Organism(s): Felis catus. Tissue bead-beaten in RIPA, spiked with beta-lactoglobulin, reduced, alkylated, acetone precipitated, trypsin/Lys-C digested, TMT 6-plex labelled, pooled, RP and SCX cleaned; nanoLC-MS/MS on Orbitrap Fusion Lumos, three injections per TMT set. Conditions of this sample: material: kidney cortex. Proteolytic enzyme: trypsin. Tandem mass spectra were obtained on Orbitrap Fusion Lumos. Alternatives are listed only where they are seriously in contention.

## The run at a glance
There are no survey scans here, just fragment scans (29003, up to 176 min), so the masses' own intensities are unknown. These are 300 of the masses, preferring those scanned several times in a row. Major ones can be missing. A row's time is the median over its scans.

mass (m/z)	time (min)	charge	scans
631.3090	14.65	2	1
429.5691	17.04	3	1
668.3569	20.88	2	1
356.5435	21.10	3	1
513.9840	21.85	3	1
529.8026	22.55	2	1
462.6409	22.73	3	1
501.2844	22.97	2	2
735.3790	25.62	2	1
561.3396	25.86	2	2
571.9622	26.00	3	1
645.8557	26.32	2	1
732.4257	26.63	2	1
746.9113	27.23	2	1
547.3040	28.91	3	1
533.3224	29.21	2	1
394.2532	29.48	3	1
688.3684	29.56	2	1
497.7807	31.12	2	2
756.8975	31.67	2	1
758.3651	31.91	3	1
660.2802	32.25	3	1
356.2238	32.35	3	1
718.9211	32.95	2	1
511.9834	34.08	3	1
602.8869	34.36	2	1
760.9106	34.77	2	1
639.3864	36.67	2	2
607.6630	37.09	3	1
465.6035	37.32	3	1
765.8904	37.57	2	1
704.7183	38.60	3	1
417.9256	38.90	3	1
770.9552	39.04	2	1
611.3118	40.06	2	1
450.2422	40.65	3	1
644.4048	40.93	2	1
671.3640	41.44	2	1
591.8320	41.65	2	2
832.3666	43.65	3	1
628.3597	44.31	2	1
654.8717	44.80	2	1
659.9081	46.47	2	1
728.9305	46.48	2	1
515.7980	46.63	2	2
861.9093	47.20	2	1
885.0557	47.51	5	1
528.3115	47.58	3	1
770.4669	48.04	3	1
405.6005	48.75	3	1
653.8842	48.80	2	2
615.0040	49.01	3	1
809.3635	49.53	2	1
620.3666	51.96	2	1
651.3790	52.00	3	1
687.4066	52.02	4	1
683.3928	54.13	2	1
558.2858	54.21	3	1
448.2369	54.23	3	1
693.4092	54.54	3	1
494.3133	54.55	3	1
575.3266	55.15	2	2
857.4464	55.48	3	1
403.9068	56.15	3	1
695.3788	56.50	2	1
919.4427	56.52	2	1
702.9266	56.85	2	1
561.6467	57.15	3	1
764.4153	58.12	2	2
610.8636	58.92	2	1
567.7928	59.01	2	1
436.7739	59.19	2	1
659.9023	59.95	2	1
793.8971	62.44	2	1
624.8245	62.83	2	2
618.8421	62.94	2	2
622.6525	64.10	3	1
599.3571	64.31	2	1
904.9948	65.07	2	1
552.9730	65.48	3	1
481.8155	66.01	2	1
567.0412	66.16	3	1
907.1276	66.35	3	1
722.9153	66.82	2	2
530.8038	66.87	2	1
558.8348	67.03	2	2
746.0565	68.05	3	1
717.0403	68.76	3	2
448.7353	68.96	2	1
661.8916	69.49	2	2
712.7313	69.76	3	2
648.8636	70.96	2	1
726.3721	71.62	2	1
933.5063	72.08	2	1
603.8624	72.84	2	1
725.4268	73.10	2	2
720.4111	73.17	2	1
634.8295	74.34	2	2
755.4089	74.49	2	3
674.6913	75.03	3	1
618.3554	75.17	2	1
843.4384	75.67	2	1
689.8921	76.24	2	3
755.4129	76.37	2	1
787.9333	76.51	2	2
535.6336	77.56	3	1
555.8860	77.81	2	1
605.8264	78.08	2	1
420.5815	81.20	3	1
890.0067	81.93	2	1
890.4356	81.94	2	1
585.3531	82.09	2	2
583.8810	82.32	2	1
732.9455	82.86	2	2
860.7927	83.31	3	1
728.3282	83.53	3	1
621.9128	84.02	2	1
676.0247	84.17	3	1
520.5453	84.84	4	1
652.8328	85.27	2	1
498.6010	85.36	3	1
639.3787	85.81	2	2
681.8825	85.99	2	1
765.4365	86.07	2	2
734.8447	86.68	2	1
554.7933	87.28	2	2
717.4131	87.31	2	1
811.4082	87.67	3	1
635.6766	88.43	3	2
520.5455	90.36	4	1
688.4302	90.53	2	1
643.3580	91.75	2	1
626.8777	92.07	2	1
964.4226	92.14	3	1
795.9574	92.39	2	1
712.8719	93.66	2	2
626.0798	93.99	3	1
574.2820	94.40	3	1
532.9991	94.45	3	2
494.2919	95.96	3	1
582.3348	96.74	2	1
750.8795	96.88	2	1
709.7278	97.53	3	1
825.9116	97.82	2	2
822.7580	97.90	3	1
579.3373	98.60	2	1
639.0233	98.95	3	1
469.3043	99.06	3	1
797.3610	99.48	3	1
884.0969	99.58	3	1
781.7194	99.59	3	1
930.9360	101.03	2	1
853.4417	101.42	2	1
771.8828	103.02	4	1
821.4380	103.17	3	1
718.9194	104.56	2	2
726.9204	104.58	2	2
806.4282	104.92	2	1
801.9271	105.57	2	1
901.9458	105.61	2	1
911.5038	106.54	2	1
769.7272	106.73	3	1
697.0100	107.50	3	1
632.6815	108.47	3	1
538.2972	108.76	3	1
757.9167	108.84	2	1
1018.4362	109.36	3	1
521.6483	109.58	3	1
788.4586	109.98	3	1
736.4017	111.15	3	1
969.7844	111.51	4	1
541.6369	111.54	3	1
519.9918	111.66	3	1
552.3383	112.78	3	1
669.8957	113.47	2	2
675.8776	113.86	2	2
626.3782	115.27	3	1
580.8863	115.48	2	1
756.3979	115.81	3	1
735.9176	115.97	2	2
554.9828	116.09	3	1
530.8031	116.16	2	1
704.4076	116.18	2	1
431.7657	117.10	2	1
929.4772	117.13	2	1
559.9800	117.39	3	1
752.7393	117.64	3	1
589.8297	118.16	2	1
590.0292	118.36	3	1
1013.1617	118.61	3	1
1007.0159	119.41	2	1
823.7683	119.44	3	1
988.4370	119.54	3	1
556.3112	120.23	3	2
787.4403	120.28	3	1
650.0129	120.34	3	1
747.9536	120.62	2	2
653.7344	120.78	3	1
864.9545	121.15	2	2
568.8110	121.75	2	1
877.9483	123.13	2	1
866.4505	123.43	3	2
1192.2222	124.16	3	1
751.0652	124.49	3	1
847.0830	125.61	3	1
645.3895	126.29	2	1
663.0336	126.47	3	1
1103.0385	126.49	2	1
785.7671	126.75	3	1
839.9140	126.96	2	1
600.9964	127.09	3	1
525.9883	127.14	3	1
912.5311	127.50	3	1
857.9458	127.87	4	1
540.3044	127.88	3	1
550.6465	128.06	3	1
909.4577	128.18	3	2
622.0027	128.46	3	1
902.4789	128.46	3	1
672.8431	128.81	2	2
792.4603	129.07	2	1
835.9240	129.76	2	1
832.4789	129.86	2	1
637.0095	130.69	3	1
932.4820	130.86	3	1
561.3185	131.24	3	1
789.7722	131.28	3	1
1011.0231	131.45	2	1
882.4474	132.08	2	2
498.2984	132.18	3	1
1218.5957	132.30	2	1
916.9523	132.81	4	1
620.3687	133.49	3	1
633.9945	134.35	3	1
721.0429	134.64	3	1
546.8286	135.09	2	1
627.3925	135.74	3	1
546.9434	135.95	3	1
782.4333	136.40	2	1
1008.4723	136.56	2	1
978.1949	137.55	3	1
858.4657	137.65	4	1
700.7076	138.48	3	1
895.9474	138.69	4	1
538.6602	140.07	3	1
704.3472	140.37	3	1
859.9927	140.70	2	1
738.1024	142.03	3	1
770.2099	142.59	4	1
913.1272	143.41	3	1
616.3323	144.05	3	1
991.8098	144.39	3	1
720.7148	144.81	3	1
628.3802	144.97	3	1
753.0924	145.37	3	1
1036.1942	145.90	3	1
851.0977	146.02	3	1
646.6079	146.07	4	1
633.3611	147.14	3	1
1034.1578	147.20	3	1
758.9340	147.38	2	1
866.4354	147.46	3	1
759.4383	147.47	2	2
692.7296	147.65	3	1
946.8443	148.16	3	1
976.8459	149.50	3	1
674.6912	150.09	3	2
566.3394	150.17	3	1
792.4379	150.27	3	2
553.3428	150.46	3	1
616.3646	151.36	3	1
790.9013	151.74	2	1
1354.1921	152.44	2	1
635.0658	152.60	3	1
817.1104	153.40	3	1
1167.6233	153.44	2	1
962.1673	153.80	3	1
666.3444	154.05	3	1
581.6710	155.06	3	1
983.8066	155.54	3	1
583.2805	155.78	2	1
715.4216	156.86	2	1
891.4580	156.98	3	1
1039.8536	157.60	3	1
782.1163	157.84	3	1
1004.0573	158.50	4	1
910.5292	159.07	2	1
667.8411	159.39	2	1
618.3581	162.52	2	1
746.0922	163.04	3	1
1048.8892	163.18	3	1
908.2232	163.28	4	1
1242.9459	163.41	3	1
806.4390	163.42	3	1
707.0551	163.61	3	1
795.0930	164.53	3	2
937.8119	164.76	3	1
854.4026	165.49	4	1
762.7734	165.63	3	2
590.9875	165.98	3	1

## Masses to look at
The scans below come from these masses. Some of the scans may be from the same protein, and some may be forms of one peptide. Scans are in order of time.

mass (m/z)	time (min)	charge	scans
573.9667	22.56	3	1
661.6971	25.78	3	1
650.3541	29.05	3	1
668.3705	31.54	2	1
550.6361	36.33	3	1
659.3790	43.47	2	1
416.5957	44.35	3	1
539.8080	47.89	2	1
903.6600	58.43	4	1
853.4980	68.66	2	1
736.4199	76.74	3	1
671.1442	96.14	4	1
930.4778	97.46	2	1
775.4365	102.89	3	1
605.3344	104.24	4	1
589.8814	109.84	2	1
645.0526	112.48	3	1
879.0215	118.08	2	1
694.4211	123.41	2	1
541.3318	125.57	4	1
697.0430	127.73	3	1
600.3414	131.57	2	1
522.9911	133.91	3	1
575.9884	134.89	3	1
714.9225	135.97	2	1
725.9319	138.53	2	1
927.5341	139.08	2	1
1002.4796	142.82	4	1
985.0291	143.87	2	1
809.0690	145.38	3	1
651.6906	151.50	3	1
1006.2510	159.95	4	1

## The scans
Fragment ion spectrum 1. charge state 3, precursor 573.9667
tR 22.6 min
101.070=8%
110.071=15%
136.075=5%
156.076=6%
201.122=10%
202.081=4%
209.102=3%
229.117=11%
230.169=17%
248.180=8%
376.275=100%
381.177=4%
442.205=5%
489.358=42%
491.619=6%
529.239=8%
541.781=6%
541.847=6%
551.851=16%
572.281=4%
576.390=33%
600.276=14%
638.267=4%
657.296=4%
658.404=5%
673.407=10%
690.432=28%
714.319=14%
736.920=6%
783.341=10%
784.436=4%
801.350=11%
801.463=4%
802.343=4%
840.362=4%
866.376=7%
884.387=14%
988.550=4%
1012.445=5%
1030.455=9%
Annotated peaks: 376.28 -> y1, 489.36 -> y2, 576.39 -> y3, 690.43 -> y4, 229.12 -> b2, 529.24 -> b4, 600.28 -> b5, 657.30 -> b6, 714.32 -> b7, 801.35 -> b8, 1030.46 -> b10, 673.41 -> y4-NH3, 801.46 -> y5-NH3, 988.55 -> y7-H2O, 783.34 -> b8-H2O, 884.39 -> b9-H2O, 1012.45 -> b10-H2O, 201.12 -> a2, 572.28 -> a5, 202.08 -> internal NS, 209.10 -> internal HA, 101.07 -> immonium Q, 110.07 -> immonium H, 136.08 -> immonium Y, 230.17 -> tag ion
Proposed peptide: VEYHAGGSTQNSIK[TMT6plex]
Conf.: very strong

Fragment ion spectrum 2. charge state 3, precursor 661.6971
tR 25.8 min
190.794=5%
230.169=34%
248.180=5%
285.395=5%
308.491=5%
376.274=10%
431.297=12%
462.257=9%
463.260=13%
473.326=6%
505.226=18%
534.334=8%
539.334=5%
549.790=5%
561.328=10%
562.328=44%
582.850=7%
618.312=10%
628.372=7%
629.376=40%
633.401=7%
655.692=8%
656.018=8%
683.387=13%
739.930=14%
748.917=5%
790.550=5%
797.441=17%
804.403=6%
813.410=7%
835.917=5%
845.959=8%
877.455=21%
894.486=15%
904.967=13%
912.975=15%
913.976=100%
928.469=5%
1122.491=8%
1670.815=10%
Annotated peaks: 376.27 -> y1, 790.55 -> y3, 431.30 -> y4++, 539.33 -> y6++, 582.85 -> y7++, 683.39 -> y9++, 739.93 -> y10++, 797.44 -> y11++, 505.23 -> b2, 618.31 -> b3, 1122.49 -> b8, 804.40 -> b11++, 655.69 -> p-H2O+++, 656.02 -> p-NH3+++, 230.17 -> tag ion
Proposed peptide: [TMT6plex]-C[Carbamidomethyl]DISNSSEAGK[TMT6plex]K[TMT6plex]
Conf.: very strong

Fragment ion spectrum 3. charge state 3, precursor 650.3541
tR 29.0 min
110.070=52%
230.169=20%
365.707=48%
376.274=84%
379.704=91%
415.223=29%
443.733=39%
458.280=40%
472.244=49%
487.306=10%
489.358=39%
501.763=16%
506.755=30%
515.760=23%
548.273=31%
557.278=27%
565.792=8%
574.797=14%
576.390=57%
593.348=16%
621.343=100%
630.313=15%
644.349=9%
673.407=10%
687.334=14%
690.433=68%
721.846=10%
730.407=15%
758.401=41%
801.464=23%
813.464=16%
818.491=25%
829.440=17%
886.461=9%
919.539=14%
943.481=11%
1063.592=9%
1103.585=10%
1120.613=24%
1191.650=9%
Relative to scan 1, the neutral mass is about 229.16 Da heavier. The peaks in common include scan 1's y1, y2, y3 and y4. Shifted by that mass: that scan's b2 to 458.28, b4 to 758.40, b5 to 829.44, b6 to 886.46, b7 to 943.48.
Annotated peaks: 376.27 -> y1, 489.36 -> y2, 576.39 -> y3, 690.43 -> y4, 818.49 -> y5, 919.54 -> y6, 1063.59 -> y8, 1120.61 -> y9, 1191.65 -> y10, 458.28 -> b2, 621.34 -> b3, 758.40 -> b4, 379.70 -> b4++, 829.44 -> b5, 415.22 -> b5++, 886.46 -> b6, 443.73 -> b6++, 943.48 -> b7, 472.24 -> b7++, 515.76 -> b8++, 630.31 -> b10++, 687.33 -> b11++, 673.41 -> y4-NH3, 801.46 -> y5-NH3, 1103.59 -> y9-NH3, 506.76 -> b8-H2O++, 557.28 -> b9-H2O++, 721.85 -> b12-H2O++, 593.35 -> a3, 730.41 -> a4, 644.35 -> p-H2O+++, 110.07 -> immonium H, 230.17 -> tag ion
Proposed peptide: [TMT6plex]-VEYHAGGSTQNSIK[TMT6plex]
Conf.: very strong

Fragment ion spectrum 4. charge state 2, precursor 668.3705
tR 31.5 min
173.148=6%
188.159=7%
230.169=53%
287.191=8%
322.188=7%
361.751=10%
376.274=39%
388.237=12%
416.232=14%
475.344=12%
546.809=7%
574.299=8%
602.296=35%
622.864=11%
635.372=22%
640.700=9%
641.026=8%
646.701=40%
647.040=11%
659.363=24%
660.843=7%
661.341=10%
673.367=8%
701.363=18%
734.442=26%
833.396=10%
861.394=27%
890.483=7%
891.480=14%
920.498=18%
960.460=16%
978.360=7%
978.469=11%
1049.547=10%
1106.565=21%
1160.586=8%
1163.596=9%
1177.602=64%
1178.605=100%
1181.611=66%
Annotated peaks: 376.27 -> y1, 475.34 -> y2, 635.37 -> y3, 734.44 -> y4, 920.50 -> y6, 1049.55 -> y7, 287.19 -> b1, 416.23 -> b2, 602.30 -> b4, 701.36 -> b5, 861.39 -> b6, 960.46 -> b7, 388.24 -> a2, 574.30 -> a4, 673.37 -> a5, 833.40 -> a6, 659.36 -> p-H2O++, 230.17 -> tag ion
Proposed peptide: [TMT6plex]-GEGEVC[Carbamidomethyl]VK[TMT6plex]
Conf.: very strong

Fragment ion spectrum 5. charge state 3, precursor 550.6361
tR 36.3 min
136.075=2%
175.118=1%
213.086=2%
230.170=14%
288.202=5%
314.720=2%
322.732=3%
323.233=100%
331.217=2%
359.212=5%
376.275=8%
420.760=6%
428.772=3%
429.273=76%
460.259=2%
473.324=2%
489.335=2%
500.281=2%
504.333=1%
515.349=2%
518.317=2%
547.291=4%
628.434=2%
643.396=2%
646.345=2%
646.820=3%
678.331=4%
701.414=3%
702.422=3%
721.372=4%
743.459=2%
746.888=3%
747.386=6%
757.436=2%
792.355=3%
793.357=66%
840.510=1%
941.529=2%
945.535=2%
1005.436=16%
Annotated peaks: 376.28 -> y1, 323.23 -> y3++, 429.27 -> y5++, 646.35 -> y9++, 359.21 -> b1, 460.26 -> b2, 547.29 -> b3, 678.33 -> b4, 793.36 -> b5, 1005.44 -> b7, 515.35 -> y2-NH3, 628.43 -> y3-NH3, 314.72 -> y3-NH3++, 743.46 -> y4-NH3, 840.51 -> y5-NH3, 420.76 -> y5-NH3++, 331.22 -> a1, 213.09 -> internal DP, 230.17 -> tag ion
Proposed peptide: [TMT6plex]-ETSMDPDLRK[TMT6plex]
Conf.: very strong

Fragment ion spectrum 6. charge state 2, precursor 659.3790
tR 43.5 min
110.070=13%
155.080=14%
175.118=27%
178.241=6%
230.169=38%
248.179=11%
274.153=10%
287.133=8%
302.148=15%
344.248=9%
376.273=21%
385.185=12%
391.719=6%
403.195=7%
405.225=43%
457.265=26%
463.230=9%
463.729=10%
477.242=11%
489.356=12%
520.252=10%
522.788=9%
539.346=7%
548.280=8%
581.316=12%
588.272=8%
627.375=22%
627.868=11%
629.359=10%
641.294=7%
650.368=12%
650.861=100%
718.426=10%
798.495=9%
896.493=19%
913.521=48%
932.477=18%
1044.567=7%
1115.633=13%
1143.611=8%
Annotated peaks: 175.12 -> y1, 405.23 -> y3, 520.25 -> y4, 932.48 -> y8, 798.50 -> b5, 913.52 -> b6, 457.27 -> b6++, 1044.57 -> b7, 522.79 -> b7++, 1143.61 -> b8, 539.35 -> b3-NH3, 896.49 -> b6-NH3, 1115.63 -> a8, 650.37 -> p-H2O++, 650.86 -> p-NH3++, 230.17 -> tag ion
Proposed peptide: [TMT6plex]-RAVLEDMVR
Conf.: very strong

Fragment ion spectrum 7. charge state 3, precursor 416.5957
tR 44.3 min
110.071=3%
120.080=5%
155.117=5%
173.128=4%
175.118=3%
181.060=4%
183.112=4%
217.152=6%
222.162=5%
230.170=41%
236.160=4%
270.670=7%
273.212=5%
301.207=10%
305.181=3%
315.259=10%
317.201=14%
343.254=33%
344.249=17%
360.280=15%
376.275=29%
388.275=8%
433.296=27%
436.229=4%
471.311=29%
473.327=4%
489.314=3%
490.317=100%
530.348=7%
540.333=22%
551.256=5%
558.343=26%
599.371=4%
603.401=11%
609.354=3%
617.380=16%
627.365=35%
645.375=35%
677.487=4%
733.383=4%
Annotated peaks: 376.28 -> y1, 433.30 -> y2, 217.15 -> y2++, 490.32 -> y3, 603.40 -> y4, 343.25 -> b1, 471.31 -> b2, 558.34 -> b3, 645.38 -> b4, 540.33 -> b3-H2O, 627.37 -> b4-H2O, 315.26 -> a1, 530.35 -> a3, 617.38 -> a4, 230.17 -> tag ion
Proposed peptide: [TMT6plex]-IQSSLGGK[TMT6plex]
Conf.: very strong

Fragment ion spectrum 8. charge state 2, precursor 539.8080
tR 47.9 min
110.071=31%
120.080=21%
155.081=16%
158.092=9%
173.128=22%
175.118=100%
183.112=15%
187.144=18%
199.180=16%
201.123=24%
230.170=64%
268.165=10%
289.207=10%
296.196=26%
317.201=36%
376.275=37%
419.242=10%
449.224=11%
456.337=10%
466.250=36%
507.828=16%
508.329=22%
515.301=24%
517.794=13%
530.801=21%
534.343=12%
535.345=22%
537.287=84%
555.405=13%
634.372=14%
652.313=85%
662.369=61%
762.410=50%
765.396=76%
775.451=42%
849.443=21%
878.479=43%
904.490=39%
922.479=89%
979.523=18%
Annotated peaks: 175.12 -> y1, 762.41 -> y6, 317.20 -> b1, 515.30 -> b3, 662.37 -> b4, 775.45 -> b5, 904.49 -> b6, 158.09 -> y1-NH3, 289.21 -> a1, 634.37 -> a4, 530.80 -> p-H2O++, 120.08 -> immonium F, 230.17 -> tag ion
Proposed peptide: [TMT6plex]-SPTFLER
Conf.: strong

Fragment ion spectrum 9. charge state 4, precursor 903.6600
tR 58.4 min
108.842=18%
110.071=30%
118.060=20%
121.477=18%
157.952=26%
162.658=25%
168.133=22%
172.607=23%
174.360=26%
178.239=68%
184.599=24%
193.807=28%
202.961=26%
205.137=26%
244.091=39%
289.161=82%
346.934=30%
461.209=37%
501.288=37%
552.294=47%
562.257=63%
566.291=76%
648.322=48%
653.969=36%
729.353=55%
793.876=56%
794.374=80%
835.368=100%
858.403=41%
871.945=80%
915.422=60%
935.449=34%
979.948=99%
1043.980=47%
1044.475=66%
Annotated peaks: no assignments
Proposed peptide: unknown

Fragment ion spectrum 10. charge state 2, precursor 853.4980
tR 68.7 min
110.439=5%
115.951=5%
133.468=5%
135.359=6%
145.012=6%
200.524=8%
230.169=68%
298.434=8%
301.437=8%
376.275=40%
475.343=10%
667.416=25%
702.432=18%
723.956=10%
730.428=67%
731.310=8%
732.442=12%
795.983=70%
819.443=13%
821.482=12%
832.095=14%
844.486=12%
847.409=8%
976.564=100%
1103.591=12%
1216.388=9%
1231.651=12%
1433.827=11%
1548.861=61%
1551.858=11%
Annotated peaks: 376.28 -> y1, 475.34 -> y2, 732.44 -> y4, 976.56 -> y6, 667.42 -> y7++, 723.96 -> y8++, 795.98 -> y10++, 730.43 -> b5, 1103.59 -> b8, 1231.65 -> b9, 702.43 -> a5, 844.49 -> p-H2O++, 230.17 -> tag ion
Proposed peptide: DSGLK[TMT6plex]PFEQVK[TMT6plex]
Conf.: very strong

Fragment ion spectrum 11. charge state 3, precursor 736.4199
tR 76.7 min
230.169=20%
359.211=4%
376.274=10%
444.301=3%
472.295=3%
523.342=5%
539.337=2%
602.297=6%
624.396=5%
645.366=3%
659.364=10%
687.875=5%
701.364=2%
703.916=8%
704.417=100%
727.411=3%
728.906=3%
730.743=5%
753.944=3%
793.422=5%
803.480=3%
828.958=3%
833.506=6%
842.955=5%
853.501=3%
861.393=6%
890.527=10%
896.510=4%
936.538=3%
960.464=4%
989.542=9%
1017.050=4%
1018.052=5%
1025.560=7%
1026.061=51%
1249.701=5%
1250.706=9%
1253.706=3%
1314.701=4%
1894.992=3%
Compared with scan 4, the neutral mass is about 871.51 Da heavier. Shared peaks include that scan's b4, b5, b6, b7 and y1.
Annotated peaks: 376.27 -> y1, 523.34 -> y2, 833.51 -> y5, 890.53 -> y6, 624.40 -> y7++, 753.94 -> y9++, 803.48 -> y10++, 896.51 -> y12++, 602.30 -> b4, 701.36 -> b5, 861.39 -> b6, 960.46 -> b7, 659.36 -> b8++, 687.88 -> b9++, 793.42 -> b11++, 842.96 -> b12++, 730.74 -> p-NH3+++, 230.17 -> tag ion
Proposed peptide: [TMT6plex]-GEGEVC[Carbamidomethyl]VK[TMT6plex]GPNVFK[TMT6plex]
Conf.: very strong

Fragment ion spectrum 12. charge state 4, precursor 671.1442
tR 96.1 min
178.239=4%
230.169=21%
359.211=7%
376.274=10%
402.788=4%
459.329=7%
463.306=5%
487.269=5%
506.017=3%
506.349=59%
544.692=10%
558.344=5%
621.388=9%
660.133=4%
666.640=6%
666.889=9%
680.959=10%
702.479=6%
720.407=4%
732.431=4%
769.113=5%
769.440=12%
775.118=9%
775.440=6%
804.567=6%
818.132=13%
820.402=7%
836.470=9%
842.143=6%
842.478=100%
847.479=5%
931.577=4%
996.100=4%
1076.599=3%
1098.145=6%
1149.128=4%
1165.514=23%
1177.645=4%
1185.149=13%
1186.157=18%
Annotated peaks: 376.27 -> y1, 804.57 -> y3, 402.79 -> y3++, 459.33 -> y4++, 702.48 -> y6++, 506.35 -> y7+++, 544.69 -> y8+++, 931.58 -> y10++, 621.39 -> y10+++, 996.10 -> y11++, 1098.15 -> y13++, 732.43 -> y13+++, 775.12 -> y14+++, 359.21 -> b1, 487.27 -> b2, 820.40 -> b5, 1165.51 -> b8, 666.64 -> p-H2O++++, 666.89 -> p-NH3++++, 230.17 -> tag ion
Proposed peptide: [TMT6plex]-EQGFETEDIK[TMT6plex]EIAK[TMT6plex]K[TMT6plex]
Conf.: very strong

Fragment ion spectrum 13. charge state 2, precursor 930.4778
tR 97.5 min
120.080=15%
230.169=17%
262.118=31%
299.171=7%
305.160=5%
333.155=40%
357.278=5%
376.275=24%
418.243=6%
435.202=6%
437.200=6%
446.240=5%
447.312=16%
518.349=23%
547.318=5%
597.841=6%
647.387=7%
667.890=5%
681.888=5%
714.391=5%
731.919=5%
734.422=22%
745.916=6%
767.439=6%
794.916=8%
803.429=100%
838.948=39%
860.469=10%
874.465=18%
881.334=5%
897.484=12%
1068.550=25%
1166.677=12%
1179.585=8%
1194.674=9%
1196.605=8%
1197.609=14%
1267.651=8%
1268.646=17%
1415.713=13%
Annotated peaks: 376.28 -> y1, 447.31 -> y2, 518.35 -> y3, 647.39 -> y4, 734.42 -> y5, 897.48 -> y6, 1068.55 -> y8, 1196.61 -> y9, 1267.65 -> y10, 262.12 -> b2, 333.16 -> b3, 446.24 -> b4, 1179.59 -> y9-NH3, 305.16 -> a3, 418.24 -> a4, 299.17 -> internal NAL, 120.08 -> immonium F, 230.17 -> tag ion
Proposed peptide: FNALFAQGNYSEAAK[TMT6plex]
Conf.: very strong

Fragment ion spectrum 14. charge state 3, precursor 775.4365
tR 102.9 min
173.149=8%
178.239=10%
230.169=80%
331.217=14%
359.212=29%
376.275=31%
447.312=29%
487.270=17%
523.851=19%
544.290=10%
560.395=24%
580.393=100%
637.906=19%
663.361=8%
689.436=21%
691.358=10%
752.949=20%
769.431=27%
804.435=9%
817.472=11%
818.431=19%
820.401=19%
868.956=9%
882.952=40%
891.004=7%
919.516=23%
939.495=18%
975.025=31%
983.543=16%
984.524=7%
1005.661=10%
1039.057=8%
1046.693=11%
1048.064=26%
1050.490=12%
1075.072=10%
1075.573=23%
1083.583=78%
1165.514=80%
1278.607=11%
Against scan 12, this peptide measures about 357.26 Da lighter. Recurring here: scan 12's b1, b2, b5, b8 and y1. Shifted by that mass, divided by the ion's charge: that scan's y3 to 447.31 (y2 here), y6++ to 523.85 (y5++ here), y10++ to 752.95 (y9++ here), y11++ to 817.47 (y10++ here), y13++ to 919.52 (y12++ here).
Annotated peaks: 376.28 -> y1, 447.31 -> y2, 560.40 -> y3, 689.44 -> y4, 1046.69 -> y5, 523.85 -> y5++, 580.39 -> y6++, 637.91 -> y7++, 752.95 -> y9++, 817.47 -> y10++, 891.00 -> y11++, 919.52 -> y12++, 983.54 -> y13++, 359.21 -> b1, 487.27 -> b2, 544.29 -> b3, 691.36 -> b4, 820.40 -> b5, 1050.49 -> b7, 1165.51 -> b8, 1278.61 -> b9, 818.43 -> b10++, 882.95 -> b11++, 939.50 -> b12++, 331.22 -> a1, 663.36 -> a4, 769.43 -> p-H2O+++, 230.17 -> tag ion
Proposed peptide: [TMT6plex]-EQGFETEDIK[TMT6plex]EIAK[TMT6plex]
Conf.: very strong

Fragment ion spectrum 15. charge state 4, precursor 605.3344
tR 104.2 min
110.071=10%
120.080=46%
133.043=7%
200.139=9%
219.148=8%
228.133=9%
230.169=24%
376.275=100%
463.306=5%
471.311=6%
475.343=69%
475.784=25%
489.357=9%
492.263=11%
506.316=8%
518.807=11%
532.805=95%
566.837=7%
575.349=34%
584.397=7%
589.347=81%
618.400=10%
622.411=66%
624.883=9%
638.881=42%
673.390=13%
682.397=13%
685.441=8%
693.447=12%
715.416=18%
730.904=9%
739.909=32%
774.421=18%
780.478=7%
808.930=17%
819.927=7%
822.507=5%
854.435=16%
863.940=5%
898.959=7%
Annotated peaks: 376.28 -> y1, 475.34 -> y2, 622.41 -> y3, 693.45 -> y4, 780.48 -> y5, 471.31 -> b3, 584.40 -> b4, 685.44 -> b5, 822.51 -> b6, 475.78 -> b7++, 532.81 -> b8++, 589.35 -> b9++, 638.88 -> b10++, 682.40 -> b11++, 739.91 -> b12++, 819.93 -> b13++, 898.96 -> b15++, 673.39 -> b11-H2O++, 730.90 -> b12-H2O++, 854.44 -> b14-H2O++, 200.14 -> internal NI-CO, 228.13 -> internal NI, 110.07 -> immonium H, 120.08 -> immonium F, 133.04 -> immonium C(cam), 230.17 -> tag ion
Proposed peptide: [TMT6plex]-GALITHQNIVSDC[Carbamidomethyl]SAFVK[TMT6plex]
Conf.: very strong

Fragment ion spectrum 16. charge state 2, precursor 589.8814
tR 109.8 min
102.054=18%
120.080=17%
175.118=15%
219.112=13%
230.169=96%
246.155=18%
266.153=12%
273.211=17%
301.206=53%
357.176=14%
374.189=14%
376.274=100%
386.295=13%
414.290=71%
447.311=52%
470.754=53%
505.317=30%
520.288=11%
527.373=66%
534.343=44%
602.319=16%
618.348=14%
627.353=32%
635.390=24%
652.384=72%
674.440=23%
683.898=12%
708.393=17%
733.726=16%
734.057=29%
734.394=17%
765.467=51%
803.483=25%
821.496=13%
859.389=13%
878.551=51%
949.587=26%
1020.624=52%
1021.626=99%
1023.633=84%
Annotated peaks: 175.12 -> y1, 652.38 -> y5, 765.47 -> y6, 878.55 -> y7, 301.21 -> b1, 414.29 -> b2, 527.37 -> b3, 273.21 -> a1, 386.30 -> a2, 230.17 -> tag ion
Proposed peptide: [TMT6plex]-AILVQHLR
Conf.: weak

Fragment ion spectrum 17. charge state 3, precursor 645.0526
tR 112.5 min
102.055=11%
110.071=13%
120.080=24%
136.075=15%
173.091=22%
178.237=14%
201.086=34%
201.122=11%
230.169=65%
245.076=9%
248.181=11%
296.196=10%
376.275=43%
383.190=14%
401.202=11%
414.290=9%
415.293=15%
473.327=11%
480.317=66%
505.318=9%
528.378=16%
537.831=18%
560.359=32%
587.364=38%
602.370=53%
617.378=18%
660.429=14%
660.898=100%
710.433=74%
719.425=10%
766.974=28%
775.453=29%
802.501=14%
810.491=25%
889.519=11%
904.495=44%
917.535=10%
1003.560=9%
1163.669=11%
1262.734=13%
Annotated peaks: 376.28 -> y1, 505.32 -> y2, 602.37 -> y3, 480.32 -> y4++, 537.83 -> y5++, 587.36 -> y6++, 660.90 -> y7++, 710.43 -> y8++, 766.97 -> y9++, 810.49 -> y10++, 201.09 -> b2, 401.20 -> b4, 383.19 -> b4-H2O, 173.09 -> a2, 201.12 -> internal LS, 719.43 -> internal FVDK[TMT6plex], 102.06 -> immonium E, 120.08 -> immonium F, 230.17 -> tag ion
Proposed peptide: AELSLVFVDK[TMT6plex]PEK[TMT6plex]
Conf.: very strong

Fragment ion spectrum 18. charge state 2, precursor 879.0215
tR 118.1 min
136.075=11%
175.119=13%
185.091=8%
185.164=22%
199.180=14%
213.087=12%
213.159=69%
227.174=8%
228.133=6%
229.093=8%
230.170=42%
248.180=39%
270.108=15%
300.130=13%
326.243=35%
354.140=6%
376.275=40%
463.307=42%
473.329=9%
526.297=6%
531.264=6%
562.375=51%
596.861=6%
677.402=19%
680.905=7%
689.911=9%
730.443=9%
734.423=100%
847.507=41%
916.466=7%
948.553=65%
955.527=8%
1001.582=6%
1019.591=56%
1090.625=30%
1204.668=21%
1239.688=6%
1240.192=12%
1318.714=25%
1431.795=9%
Annotated peaks: 376.28 -> y1, 463.31 -> y2, 562.38 -> y3, 677.40 -> y4, 734.42 -> y5, 847.51 -> y6, 948.55 -> y7, 1019.59 -> y8, 1090.63 -> y9, 1204.67 -> y10, 1318.71 -> y11, 1431.80 -> y12, 213.16 -> b2, 326.24 -> b3, 1001.58 -> y8-H2O, 185.16 -> a2, 199.18 -> internal LL-CO, 227.17 -> internal LL, 228.13 -> internal IN, 229.09 -> internal NN, 300.13 -> internal NNA, 230.17 -> tag ion
Proposed peptide: VLLINNAATLGDVSK[TMT6plex]
Conf.: very strong

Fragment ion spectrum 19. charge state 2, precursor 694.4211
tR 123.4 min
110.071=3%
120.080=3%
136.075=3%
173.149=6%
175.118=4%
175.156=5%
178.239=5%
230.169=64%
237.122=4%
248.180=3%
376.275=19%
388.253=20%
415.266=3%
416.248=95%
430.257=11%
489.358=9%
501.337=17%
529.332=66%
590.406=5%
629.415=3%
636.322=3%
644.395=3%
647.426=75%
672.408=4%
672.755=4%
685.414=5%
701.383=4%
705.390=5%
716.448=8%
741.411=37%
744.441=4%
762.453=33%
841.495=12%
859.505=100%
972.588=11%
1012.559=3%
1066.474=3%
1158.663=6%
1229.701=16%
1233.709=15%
Annotated peaks: 376.28 -> y1, 489.36 -> y2, 590.41 -> y3, 647.43 -> y4, 762.45 -> y5, 859.51 -> y6, 430.26 -> y6++, 972.59 -> y7, 416.25 -> b1, 529.33 -> b2, 741.41 -> b4, 1012.56 -> b7, 629.42 -> y4-H2O, 744.44 -> y5-H2O, 841.50 -> y6-H2O, 388.25 -> a1, 501.34 -> a2, 685.41 -> p-H2O++, 230.17 -> tag ion
Proposed peptide: [TMT6plex]-WLPN[Deamidated]GTLK[TMT6plex]
Conf.: very strong

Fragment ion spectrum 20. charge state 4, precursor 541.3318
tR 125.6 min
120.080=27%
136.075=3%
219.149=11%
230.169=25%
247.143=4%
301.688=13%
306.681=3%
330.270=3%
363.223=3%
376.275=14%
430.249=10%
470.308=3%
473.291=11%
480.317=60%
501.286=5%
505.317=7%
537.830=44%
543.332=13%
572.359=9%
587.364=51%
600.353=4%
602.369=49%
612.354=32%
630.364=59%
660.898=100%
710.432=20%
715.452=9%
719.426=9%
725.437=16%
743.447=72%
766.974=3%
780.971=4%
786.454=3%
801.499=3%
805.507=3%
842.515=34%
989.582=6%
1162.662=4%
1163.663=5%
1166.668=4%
Relative to scan 17, this peptide measures about 229.16 Da heavier. The peaks in common include scan 17's y2, y3, y4++, y5++, y6++, y7++, y8++ and y9++. Shifted by that mass: scan 17's b2 to 430.25, b4 to 630.36.
Annotated peaks: 376.28 -> y1, 505.32 -> y2, 602.37 -> y3, 301.69 -> y3++, 480.32 -> y4++, 537.83 -> y5++, 587.36 -> y6++, 660.90 -> y7++, 710.43 -> y8++, 766.97 -> y9++, 430.25 -> b2, 543.33 -> b3, 630.36 -> b4, 743.45 -> b5, 842.52 -> b6, 989.58 -> b7, 780.97 -> b10++, 612.35 -> b4-H2O, 725.44 -> b5-H2O, 715.45 -> a5, 219.15 -> internal VF-CO, 247.14 -> internal VF, 473.29 -> internal DK[TMT6plex], 572.36 -> internal VDK[TMT6plex], 719.43 -> internal FVDK[TMT6plex], 120.08 -> immonium F, 230.17 -> tag ion
Proposed peptide: [TMT6plex]-AELSLVFVDK[TMT6plex]PEK[TMT6plex]
Conf.: very strong

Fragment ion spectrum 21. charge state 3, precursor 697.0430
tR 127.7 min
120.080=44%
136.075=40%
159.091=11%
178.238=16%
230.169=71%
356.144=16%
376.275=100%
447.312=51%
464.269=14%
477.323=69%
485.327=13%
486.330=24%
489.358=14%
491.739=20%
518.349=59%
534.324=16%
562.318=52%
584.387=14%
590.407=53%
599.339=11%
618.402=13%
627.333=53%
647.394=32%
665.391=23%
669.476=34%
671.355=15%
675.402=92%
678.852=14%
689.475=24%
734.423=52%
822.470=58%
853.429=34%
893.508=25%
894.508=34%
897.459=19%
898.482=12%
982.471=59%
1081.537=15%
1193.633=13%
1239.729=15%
Relative to scan 13, the neutral mass is about 229.17 Da heavier. The peaks in common include scan 13's y1, y2, y3, y4 and y5. Shifted by that mass: scan 13's b3 to 562.32, b4 to 675.40.
Annotated peaks: 376.28 -> y1, 447.31 -> y2, 518.35 -> y3, 647.39 -> y4, 734.42 -> y5, 562.32 -> b3, 675.40 -> b4, 822.47 -> b5, 893.51 -> b6, 534.32 -> a3, 120.08 -> immonium F, 136.08 -> immonium Y, 230.17 -> tag ion
Proposed peptide: [TMT6plex]-FNALFAQGNYSEAAK[TMT6plex]
Conf.: very strong
Probably co-isolated: [TMT6plex]-SFYPEEVSSM[Oxidation]VLTK[TMT6plex], charge 3, m/z 697.71; its peaks: 464.27 -> b2, 477.32 -> y2, 590.41 -> y3, 627.33 -> b3, 689.48 -> y4, 853.43 -> b5, 982.47 -> b6, 1081.54 -> b7

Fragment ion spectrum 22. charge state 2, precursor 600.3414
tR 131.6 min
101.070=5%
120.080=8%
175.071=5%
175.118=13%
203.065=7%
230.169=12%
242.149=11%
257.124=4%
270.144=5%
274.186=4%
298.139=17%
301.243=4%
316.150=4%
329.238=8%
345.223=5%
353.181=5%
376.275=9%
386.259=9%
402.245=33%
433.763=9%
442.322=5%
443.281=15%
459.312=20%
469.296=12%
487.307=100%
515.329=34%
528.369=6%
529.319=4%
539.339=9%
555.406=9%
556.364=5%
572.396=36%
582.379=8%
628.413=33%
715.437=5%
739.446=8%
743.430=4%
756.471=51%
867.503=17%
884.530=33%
Annotated peaks: 175.12 -> y1, 274.19 -> y2, 345.22 -> y3, 402.25 -> y4, 515.33 -> y5, 628.41 -> y6, 756.47 -> y7, 884.53 -> y8, 203.07 -> b2, 316.15 -> b3, 739.45 -> y7-NH3, 867.50 -> y8-NH3, 298.14 -> b3-H2O, 175.07 -> a2, 242.15 -> internal LQ, 257.12 -> internal QQ, 101.07 -> immonium Q
Proposed peptide: DSLQQLLGAVR
Conf.: very strong

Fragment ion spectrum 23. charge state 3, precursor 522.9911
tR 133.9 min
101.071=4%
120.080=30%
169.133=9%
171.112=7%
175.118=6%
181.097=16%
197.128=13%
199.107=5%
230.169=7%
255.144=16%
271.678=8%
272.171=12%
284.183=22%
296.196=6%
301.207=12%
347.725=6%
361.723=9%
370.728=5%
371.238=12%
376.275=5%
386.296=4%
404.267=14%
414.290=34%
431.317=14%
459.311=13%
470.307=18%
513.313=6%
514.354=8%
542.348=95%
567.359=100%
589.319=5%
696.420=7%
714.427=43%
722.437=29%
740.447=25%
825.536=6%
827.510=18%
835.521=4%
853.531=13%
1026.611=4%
Annotated peaks: 175.12 -> y1, 272.17 -> y2, 371.24 -> y3, 470.31 -> y4, 567.36 -> y5, 284.18 -> y5++, 714.43 -> y6, 827.51 -> y7, 513.31 -> y9++, 301.21 -> b1, 414.29 -> b2, 542.35 -> b3, 740.45 -> b5, 853.53 -> b6, 255.14 -> y2-NH3, 722.44 -> b5-H2O, 835.52 -> b6-H2O, 386.30 -> a2, 514.35 -> a3, 825.54 -> a6, 169.13 -> internal PV-CO, 171.11 -> internal PT-CO, 181.10 -> internal PT-H2O, 197.13 -> internal PV, 199.11 -> internal PT, 296.20 -> internal PVV, 101.07 -> immonium Q, 120.08 -> immonium F, 230.17 -> tag ion
Proposed peptide: [TMT6plex]-ALQPTIFPVVPR
Conf.: very strong

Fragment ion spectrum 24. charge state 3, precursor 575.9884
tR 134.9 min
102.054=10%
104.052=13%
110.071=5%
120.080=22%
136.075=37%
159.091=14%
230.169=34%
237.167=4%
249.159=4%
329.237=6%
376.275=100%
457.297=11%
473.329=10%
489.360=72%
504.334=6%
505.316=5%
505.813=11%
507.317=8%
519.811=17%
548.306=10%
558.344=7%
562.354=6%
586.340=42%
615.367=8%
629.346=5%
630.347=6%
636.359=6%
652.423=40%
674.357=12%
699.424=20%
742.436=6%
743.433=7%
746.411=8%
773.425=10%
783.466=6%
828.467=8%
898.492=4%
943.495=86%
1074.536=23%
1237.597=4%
Annotated peaks: 376.28 -> y1, 489.36 -> y2, 652.42 -> y3, 783.47 -> y4, 898.49 -> y5, 329.24 -> b1, 457.30 -> b2, 586.34 -> b3, 699.42 -> b4, 828.47 -> b5, 943.50 -> b6, 1074.54 -> b7, 1237.60 -> b8, 558.34 -> a3, 102.05 -> immonium E, 104.05 -> immonium M, 136.08 -> immonium Y, 230.17 -> tag ion
Proposed peptide: [TMT6plex]-VQELEDMYLK[TMT6plex]
Conf.: very strong

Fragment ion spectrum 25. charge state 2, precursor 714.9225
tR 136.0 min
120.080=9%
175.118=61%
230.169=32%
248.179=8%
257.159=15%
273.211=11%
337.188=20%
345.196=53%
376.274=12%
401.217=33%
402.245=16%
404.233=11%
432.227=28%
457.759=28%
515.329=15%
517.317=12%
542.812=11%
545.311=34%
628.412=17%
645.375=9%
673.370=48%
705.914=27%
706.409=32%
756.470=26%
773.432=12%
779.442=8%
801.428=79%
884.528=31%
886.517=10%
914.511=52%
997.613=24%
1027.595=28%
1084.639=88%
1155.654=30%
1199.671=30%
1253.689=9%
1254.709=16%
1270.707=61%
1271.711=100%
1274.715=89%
Against scan 22, the neutral mass is about 229.16 Da heavier. The peaks in common include that scan's y1, y4, y5, y6, y7 and y8. Moved by the same mass: scan 22's b2 to 432.23, b3 to 545.31.
Annotated peaks: 175.12 -> y1, 402.25 -> y4, 515.33 -> y5, 628.41 -> y6, 756.47 -> y7, 884.53 -> y8, 997.61 -> y9, 345.20 -> b1, 432.23 -> b2, 545.31 -> b3, 673.37 -> b4, 801.43 -> b5, 914.51 -> b6, 1027.60 -> b7, 1155.65 -> b9, 257.16 -> y2-NH3, 404.23 -> a2, 517.32 -> a3, 645.38 -> a4, 773.43 -> a5, 886.52 -> a6, 705.91 -> p-H2O++, 706.41 -> p-NH3++, 230.17 -> tag ion
Proposed peptide: [TMT6plex]-DSLQQLLGAVR
Conf.: very strong

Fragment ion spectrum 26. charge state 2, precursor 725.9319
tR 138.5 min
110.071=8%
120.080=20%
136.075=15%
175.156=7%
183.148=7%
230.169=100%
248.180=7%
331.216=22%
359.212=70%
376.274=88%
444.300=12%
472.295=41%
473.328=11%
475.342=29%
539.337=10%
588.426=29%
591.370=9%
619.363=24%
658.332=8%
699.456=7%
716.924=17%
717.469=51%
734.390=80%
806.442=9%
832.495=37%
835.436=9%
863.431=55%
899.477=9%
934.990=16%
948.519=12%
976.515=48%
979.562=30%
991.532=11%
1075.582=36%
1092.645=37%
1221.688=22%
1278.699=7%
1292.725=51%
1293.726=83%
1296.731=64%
Annotated peaks: 376.27 -> y1, 475.34 -> y2, 588.43 -> y3, 717.47 -> y4, 832.50 -> y5, 979.56 -> y6, 1092.65 -> y7, 359.21 -> b1, 472.30 -> b2, 619.36 -> b3, 734.39 -> b4, 863.43 -> b5, 976.52 -> b6, 1075.58 -> b7, 699.46 -> y4-H2O, 331.22 -> a1, 444.30 -> a2, 591.37 -> a3, 835.44 -> a5, 948.52 -> a6, 716.92 -> p-H2O++, 120.08 -> immonium F, 230.17 -> tag ion
Proposed peptide: [TMT6plex]-ELFDELVK[TMT6plex]
Conf.: very strong

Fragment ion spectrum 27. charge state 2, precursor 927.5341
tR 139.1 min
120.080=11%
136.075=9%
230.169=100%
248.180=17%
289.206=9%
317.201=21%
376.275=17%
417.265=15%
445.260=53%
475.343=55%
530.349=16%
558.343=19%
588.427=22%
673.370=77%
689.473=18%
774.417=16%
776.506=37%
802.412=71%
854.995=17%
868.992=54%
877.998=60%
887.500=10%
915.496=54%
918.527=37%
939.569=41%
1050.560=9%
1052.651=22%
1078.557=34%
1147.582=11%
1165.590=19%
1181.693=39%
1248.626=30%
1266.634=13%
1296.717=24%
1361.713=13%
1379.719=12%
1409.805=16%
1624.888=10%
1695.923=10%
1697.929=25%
Annotated peaks: 475.34 -> y2, 588.43 -> y3, 689.47 -> y4, 776.51 -> y5, 939.57 -> y6, 1052.65 -> y7, 1181.69 -> y8, 1296.72 -> y9, 1409.81 -> y10, 317.20 -> b1, 445.26 -> b2, 558.34 -> b3, 673.37 -> b4, 802.41 -> b5, 915.50 -> b6, 1078.56 -> b7, 1165.59 -> b8, 1266.63 -> b9, 1379.72 -> b10, 868.99 -> b11++, 1147.58 -> b8-H2O, 1248.63 -> b9-H2O, 1361.71 -> b10-H2O, 289.21 -> a1, 417.27 -> a2, 530.35 -> a3, 774.42 -> a5, 887.50 -> a6, 1050.56 -> a7, 918.53 -> p-H2O++, 136.08 -> immonium Y, 230.17 -> tag ion
Proposed peptide: [TMT6plex]-SQIDELYSTIK[TMT6plex]V
Conf.: very strong

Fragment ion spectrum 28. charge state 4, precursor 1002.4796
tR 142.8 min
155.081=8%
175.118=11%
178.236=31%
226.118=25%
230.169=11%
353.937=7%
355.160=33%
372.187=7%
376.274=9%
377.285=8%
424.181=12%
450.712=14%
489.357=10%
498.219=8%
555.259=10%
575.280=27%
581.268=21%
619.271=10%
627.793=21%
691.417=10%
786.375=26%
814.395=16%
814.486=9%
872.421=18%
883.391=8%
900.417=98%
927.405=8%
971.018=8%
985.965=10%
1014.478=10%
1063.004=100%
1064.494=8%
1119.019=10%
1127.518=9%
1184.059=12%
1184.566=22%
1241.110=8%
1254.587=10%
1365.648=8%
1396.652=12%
Annotated peaks: 175.12 -> y1, 581.27 -> y4, 814.40 -> y11++, 985.97 -> y14++, 1014.48 -> y15++, 1063.00 -> y16++, 1127.52 -> y17++, 1184.06 -> y18++, 575.28 -> b3, 786.38 -> b5, 900.42 -> b6, 1365.65 -> y9-H2O, 1119.02 -> y17-NH3++, 883.39 -> b6-NH3, 872.42 -> a6, 155.08 -> internal PG, 226.12 -> internal PQ, 355.16 -> internal PQE, 498.22 -> internal PGLDD, 230.17 -> tag ion, 1184.57 -> y18++ iso1
Proposed peptide: [TMT6plex]-AC[Carbamidomethyl]NPNNPQEC[Carbamidomethyl]LLLEPGLDDIMENSK[TMT6plex]DYNER
Conf.: strong

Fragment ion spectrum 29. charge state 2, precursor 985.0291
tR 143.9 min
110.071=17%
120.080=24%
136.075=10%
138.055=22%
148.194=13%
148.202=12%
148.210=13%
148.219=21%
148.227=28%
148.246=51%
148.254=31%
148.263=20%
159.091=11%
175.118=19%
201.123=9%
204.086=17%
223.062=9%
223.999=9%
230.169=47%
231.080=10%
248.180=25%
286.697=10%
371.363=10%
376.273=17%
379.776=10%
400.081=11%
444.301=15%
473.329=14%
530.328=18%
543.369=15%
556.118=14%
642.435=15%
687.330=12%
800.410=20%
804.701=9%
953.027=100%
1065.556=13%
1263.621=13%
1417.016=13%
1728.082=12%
Annotated peaks: 175.12 -> y1, 530.33 -> y4, 1065.56 -> y9, 444.30 -> b2, 543.37 -> b3, 642.44 -> b4, 1263.62 -> y11-CH4SO, 953.03 -> p-CH4SO++, 136.08 -> immonium Y, 230.17 -> tag ion
Proposed peptide: [TMT6plex]-TIVVM[Oxidation]DSYGIDLLER
Conf.: strong

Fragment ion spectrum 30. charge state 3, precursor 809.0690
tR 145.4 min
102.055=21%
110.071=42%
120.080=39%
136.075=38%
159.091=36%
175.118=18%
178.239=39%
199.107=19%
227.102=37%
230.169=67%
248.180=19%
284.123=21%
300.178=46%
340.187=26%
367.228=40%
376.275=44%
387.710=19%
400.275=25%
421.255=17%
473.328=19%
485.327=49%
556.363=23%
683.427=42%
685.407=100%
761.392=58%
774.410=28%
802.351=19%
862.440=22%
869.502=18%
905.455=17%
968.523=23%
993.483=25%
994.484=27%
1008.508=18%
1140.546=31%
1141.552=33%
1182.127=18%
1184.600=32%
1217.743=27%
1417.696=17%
Annotated peaks: 175.12 -> y1, 421.26 -> y3, 761.39 -> y6, 862.44 -> y7, 993.48 -> y8, 1140.55 -> y9, 556.36 -> b3, 685.41 -> b4, 968.52 -> b7, 1184.60 -> b9, 284.12 -> internal EPG, 102.06 -> immonium E, 120.08 -> immonium F, 230.17 -> tag ion, 994.48 -> y8 iso1, 1141.55 -> y9 iso1
Proposed peptide: [TMT6plex]-VINEPGESEVFMTPQDFVR at M+2
Conf.: strong

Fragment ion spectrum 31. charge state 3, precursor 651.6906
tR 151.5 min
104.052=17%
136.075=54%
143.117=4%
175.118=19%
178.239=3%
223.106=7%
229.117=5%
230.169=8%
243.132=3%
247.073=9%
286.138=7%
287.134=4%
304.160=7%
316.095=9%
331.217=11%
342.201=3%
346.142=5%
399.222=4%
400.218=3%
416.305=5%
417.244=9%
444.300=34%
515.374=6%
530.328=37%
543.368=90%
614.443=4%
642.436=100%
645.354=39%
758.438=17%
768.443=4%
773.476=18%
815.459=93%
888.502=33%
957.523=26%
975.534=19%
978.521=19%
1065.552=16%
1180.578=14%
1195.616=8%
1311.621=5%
Relative to scan 29, the neutral mass is about 15.99 Da lighter. Recurring here: that scan's b2, b3, b4, y1, y4 and y9.
Annotated peaks: 175.12 -> y1, 304.16 -> y2, 417.24 -> y3, 530.33 -> y4, 645.35 -> y5, 758.44 -> y6, 815.46 -> y7, 978.52 -> y8, 1065.55 -> y9, 1180.58 -> y10, 1311.62 -> y11, 331.22 -> b1, 444.30 -> b2, 543.37 -> b3, 642.44 -> b4, 773.48 -> b5, 888.50 -> b6, 975.53 -> b7, 1195.62 -> b9, 287.13 -> y2-NH3, 400.22 -> y3-NH3, 957.52 -> b7-H2O, 416.31 -> a2, 515.37 -> a3, 614.44 -> a4, 229.12 -> internal ID, 243.13 -> internal LE, 247.07 -> internal MD, 286.14 -> internal GID, 342.20 -> internal IDL, 346.14 -> internal VMD, 399.22 -> internal GIDL, 104.05 -> immonium M, 136.08 -> immonium Y, 230.17 -> tag ion
Proposed peptide: [TMT6plex]-TIVVMDSYGIDLLER
Conf.: very strong

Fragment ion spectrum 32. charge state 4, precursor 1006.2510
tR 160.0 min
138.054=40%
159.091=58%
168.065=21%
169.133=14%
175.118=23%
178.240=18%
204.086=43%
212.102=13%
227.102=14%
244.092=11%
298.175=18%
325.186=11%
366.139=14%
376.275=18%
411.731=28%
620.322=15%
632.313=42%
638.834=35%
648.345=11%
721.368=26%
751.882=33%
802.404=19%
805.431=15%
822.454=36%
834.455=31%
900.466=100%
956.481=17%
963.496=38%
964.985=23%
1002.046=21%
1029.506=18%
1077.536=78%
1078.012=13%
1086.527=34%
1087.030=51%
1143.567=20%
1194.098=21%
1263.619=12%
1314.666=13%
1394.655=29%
Annotated peaks: 175.12 -> y1, 822.45 -> y7, 411.73 -> y7++, 638.83 -> y11++, 751.88 -> y13++, 802.40 -> y14++, 900.47 -> y16++, 964.99 -> y17++, 1029.51 -> y18++, 1086.53 -> y19++, 620.32 -> b3, 721.37 -> b4, 834.46 -> b5, 963.50 -> b6, 1077.54 -> b7, 1263.62 -> b8, 1394.66 -> b9, 805.43 -> y7-NH3, 956.48 -> y17-NH3++, 1078.01 -> y19-NH3++, 227.10 -> internal EP, 244.09 -> internal EN, 298.18 -> internal PVT, 648.35 -> internal PPRAPE, 159.09 -> immonium W, 1087.03 -> y19++ iso1
Proposed peptide: [TMT6plex]-DFQTLENWMLQTLNEEPVTPEPEVEPPRAPER at M+1
Conf.: weak
Other contenders: [TMT6plex]-DFQTLENWMLQTLN[Deamidated]EEPVTPEPEVEPPRAPER (very weak)
The extra dalton could be deamidation or an isotope peak.

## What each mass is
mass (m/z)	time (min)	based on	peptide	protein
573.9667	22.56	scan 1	VEYHAGGSTQNSIK[TMT6plex]	ADK
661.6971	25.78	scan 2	[TMT6plex]-C[Carbamidomethyl]DISNSSEAGK[TMT6plex]K[TMT6plex]	ACE2
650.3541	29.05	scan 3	[TMT6plex]-VEYHAGGSTQNSIK[TMT6plex]	ADK
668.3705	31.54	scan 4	[TMT6plex]-GEGEVC[Carbamidomethyl]VK[TMT6plex]	ACSL1
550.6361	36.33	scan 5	[TMT6plex]-ETSMDPDLRK[TMT6plex]	SPR
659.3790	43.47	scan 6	[TMT6plex]-RAVLEDMVR	ACSL1
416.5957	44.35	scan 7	[TMT6plex]-IQSSLGGK[TMT6plex]	ACSL1
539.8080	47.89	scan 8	[TMT6plex]-SPTFLER	SLC4A4
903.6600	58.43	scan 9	unassigned	-
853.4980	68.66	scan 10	DSGLK[TMT6plex]PFEQVK[TMT6plex]	ACSL1
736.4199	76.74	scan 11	[TMT6plex]-GEGEVC[Carbamidomethyl]VK[TMT6plex]GPNVFK[TMT6plex]	ACSL1
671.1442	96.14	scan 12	[TMT6plex]-EQGFETEDIK[TMT6plex]EIAK[TMT6plex]K[TMT6plex]	ADK
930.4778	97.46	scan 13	FNALFAQGNYSEAAK[TMT6plex]	CLTC
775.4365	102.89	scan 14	[TMT6plex]-EQGFETEDIK[TMT6plex]EIAK[TMT6plex]	ADK
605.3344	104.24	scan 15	[TMT6plex]-GALITHQNIVSDC[Carbamidomethyl]SAFVK[TMT6plex]	ACSL1
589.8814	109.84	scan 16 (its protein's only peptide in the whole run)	[TMT6plex]-AILVQHLR (only a guess)	ZNF664, if the peptide is right (rests on one peptide)
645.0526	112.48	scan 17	AELSLVFVDK[TMT6plex]PEK[TMT6plex]	ACSL1
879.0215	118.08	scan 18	VLLINNAATLGDVSK[TMT6plex]	SPR
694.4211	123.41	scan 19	[TMT6plex]-WLPN[Deamidated]GTLK[TMT6plex]	ACSL1
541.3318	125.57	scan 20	[TMT6plex]-AELSLVFVDK[TMT6plex]PEK[TMT6plex]	ACSL1
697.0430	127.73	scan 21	[TMT6plex]-FNALFAQGNYSEAAK[TMT6plex]	CLTC
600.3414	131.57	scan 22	DSLQQLLGAVR	SPR
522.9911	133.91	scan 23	[TMT6plex]-ALQPTIFPVVPR	ACSL1
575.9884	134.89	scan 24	[TMT6plex]-VQELEDMYLK[TMT6plex]	SWAP70
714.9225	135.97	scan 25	[TMT6plex]-DSLQQLLGAVR	SPR
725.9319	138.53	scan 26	[TMT6plex]-ELFDELVK[TMT6plex]	ADK
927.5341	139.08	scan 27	[TMT6plex]-SQIDELYSTIK[TMT6plex]V	ACSL1
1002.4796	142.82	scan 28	[TMT6plex]-AC[Carbamidomethyl]NPNNPQEC[Carbamidomethyl]LLLEPGLDDIMENSK[TMT6plex]DYNER	ACE2
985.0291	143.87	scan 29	[TMT6plex]-TIVVM[Oxidation]DSYGIDLLER	ACSL1
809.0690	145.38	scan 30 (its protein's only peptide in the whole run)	[TMT6plex]-VINEPGESEVFMTPQDFVR at M+2	MICU1 (rests on one peptide)
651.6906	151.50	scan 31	[TMT6plex]-TIVVMDSYGIDLLER	ACSL1
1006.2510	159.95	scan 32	[TMT6plex]-DFQTLENWMLQTLNEEPVTPEPEVEPPRAPER at M+1 (uncertain)	TXNDC5

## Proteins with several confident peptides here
- Scans 1, 3, 12, 14 and 26: 4 peptides of Adenosine kinase (ADK, A0ABI8A0C3). These scans cover residues 93-100, 104-117 and 279-293 of its 391 residues.
- Scans 2 and 28: 2 peptides of Angiotensin-converting enzyme 2 (ACE2, Q56H28). These scans cover residues 132-161 and 542-553 of its 805 residues.
- Scans 4, 6, 7, 10, 11, 15, 17, 19, 20, 23, 27, 29 and 31: 11 peptides of Long-chain-fatty-acid--CoA ligase (ACSL1, A0ABI7X0L3). These scans cover residues 193-205, 223-237, 285-302, 357-368, 420-427, 504-517, 544-551, 632-640, 644-654 and 687-698 of its 698 residues.
- Scans 5, 18, 22 and 25: 3 peptides of Sepiapterin reductase (SPR, A0ABI7XKL8). These scans cover residues 80-90, 101-115 and 217-226 of its 267 residues.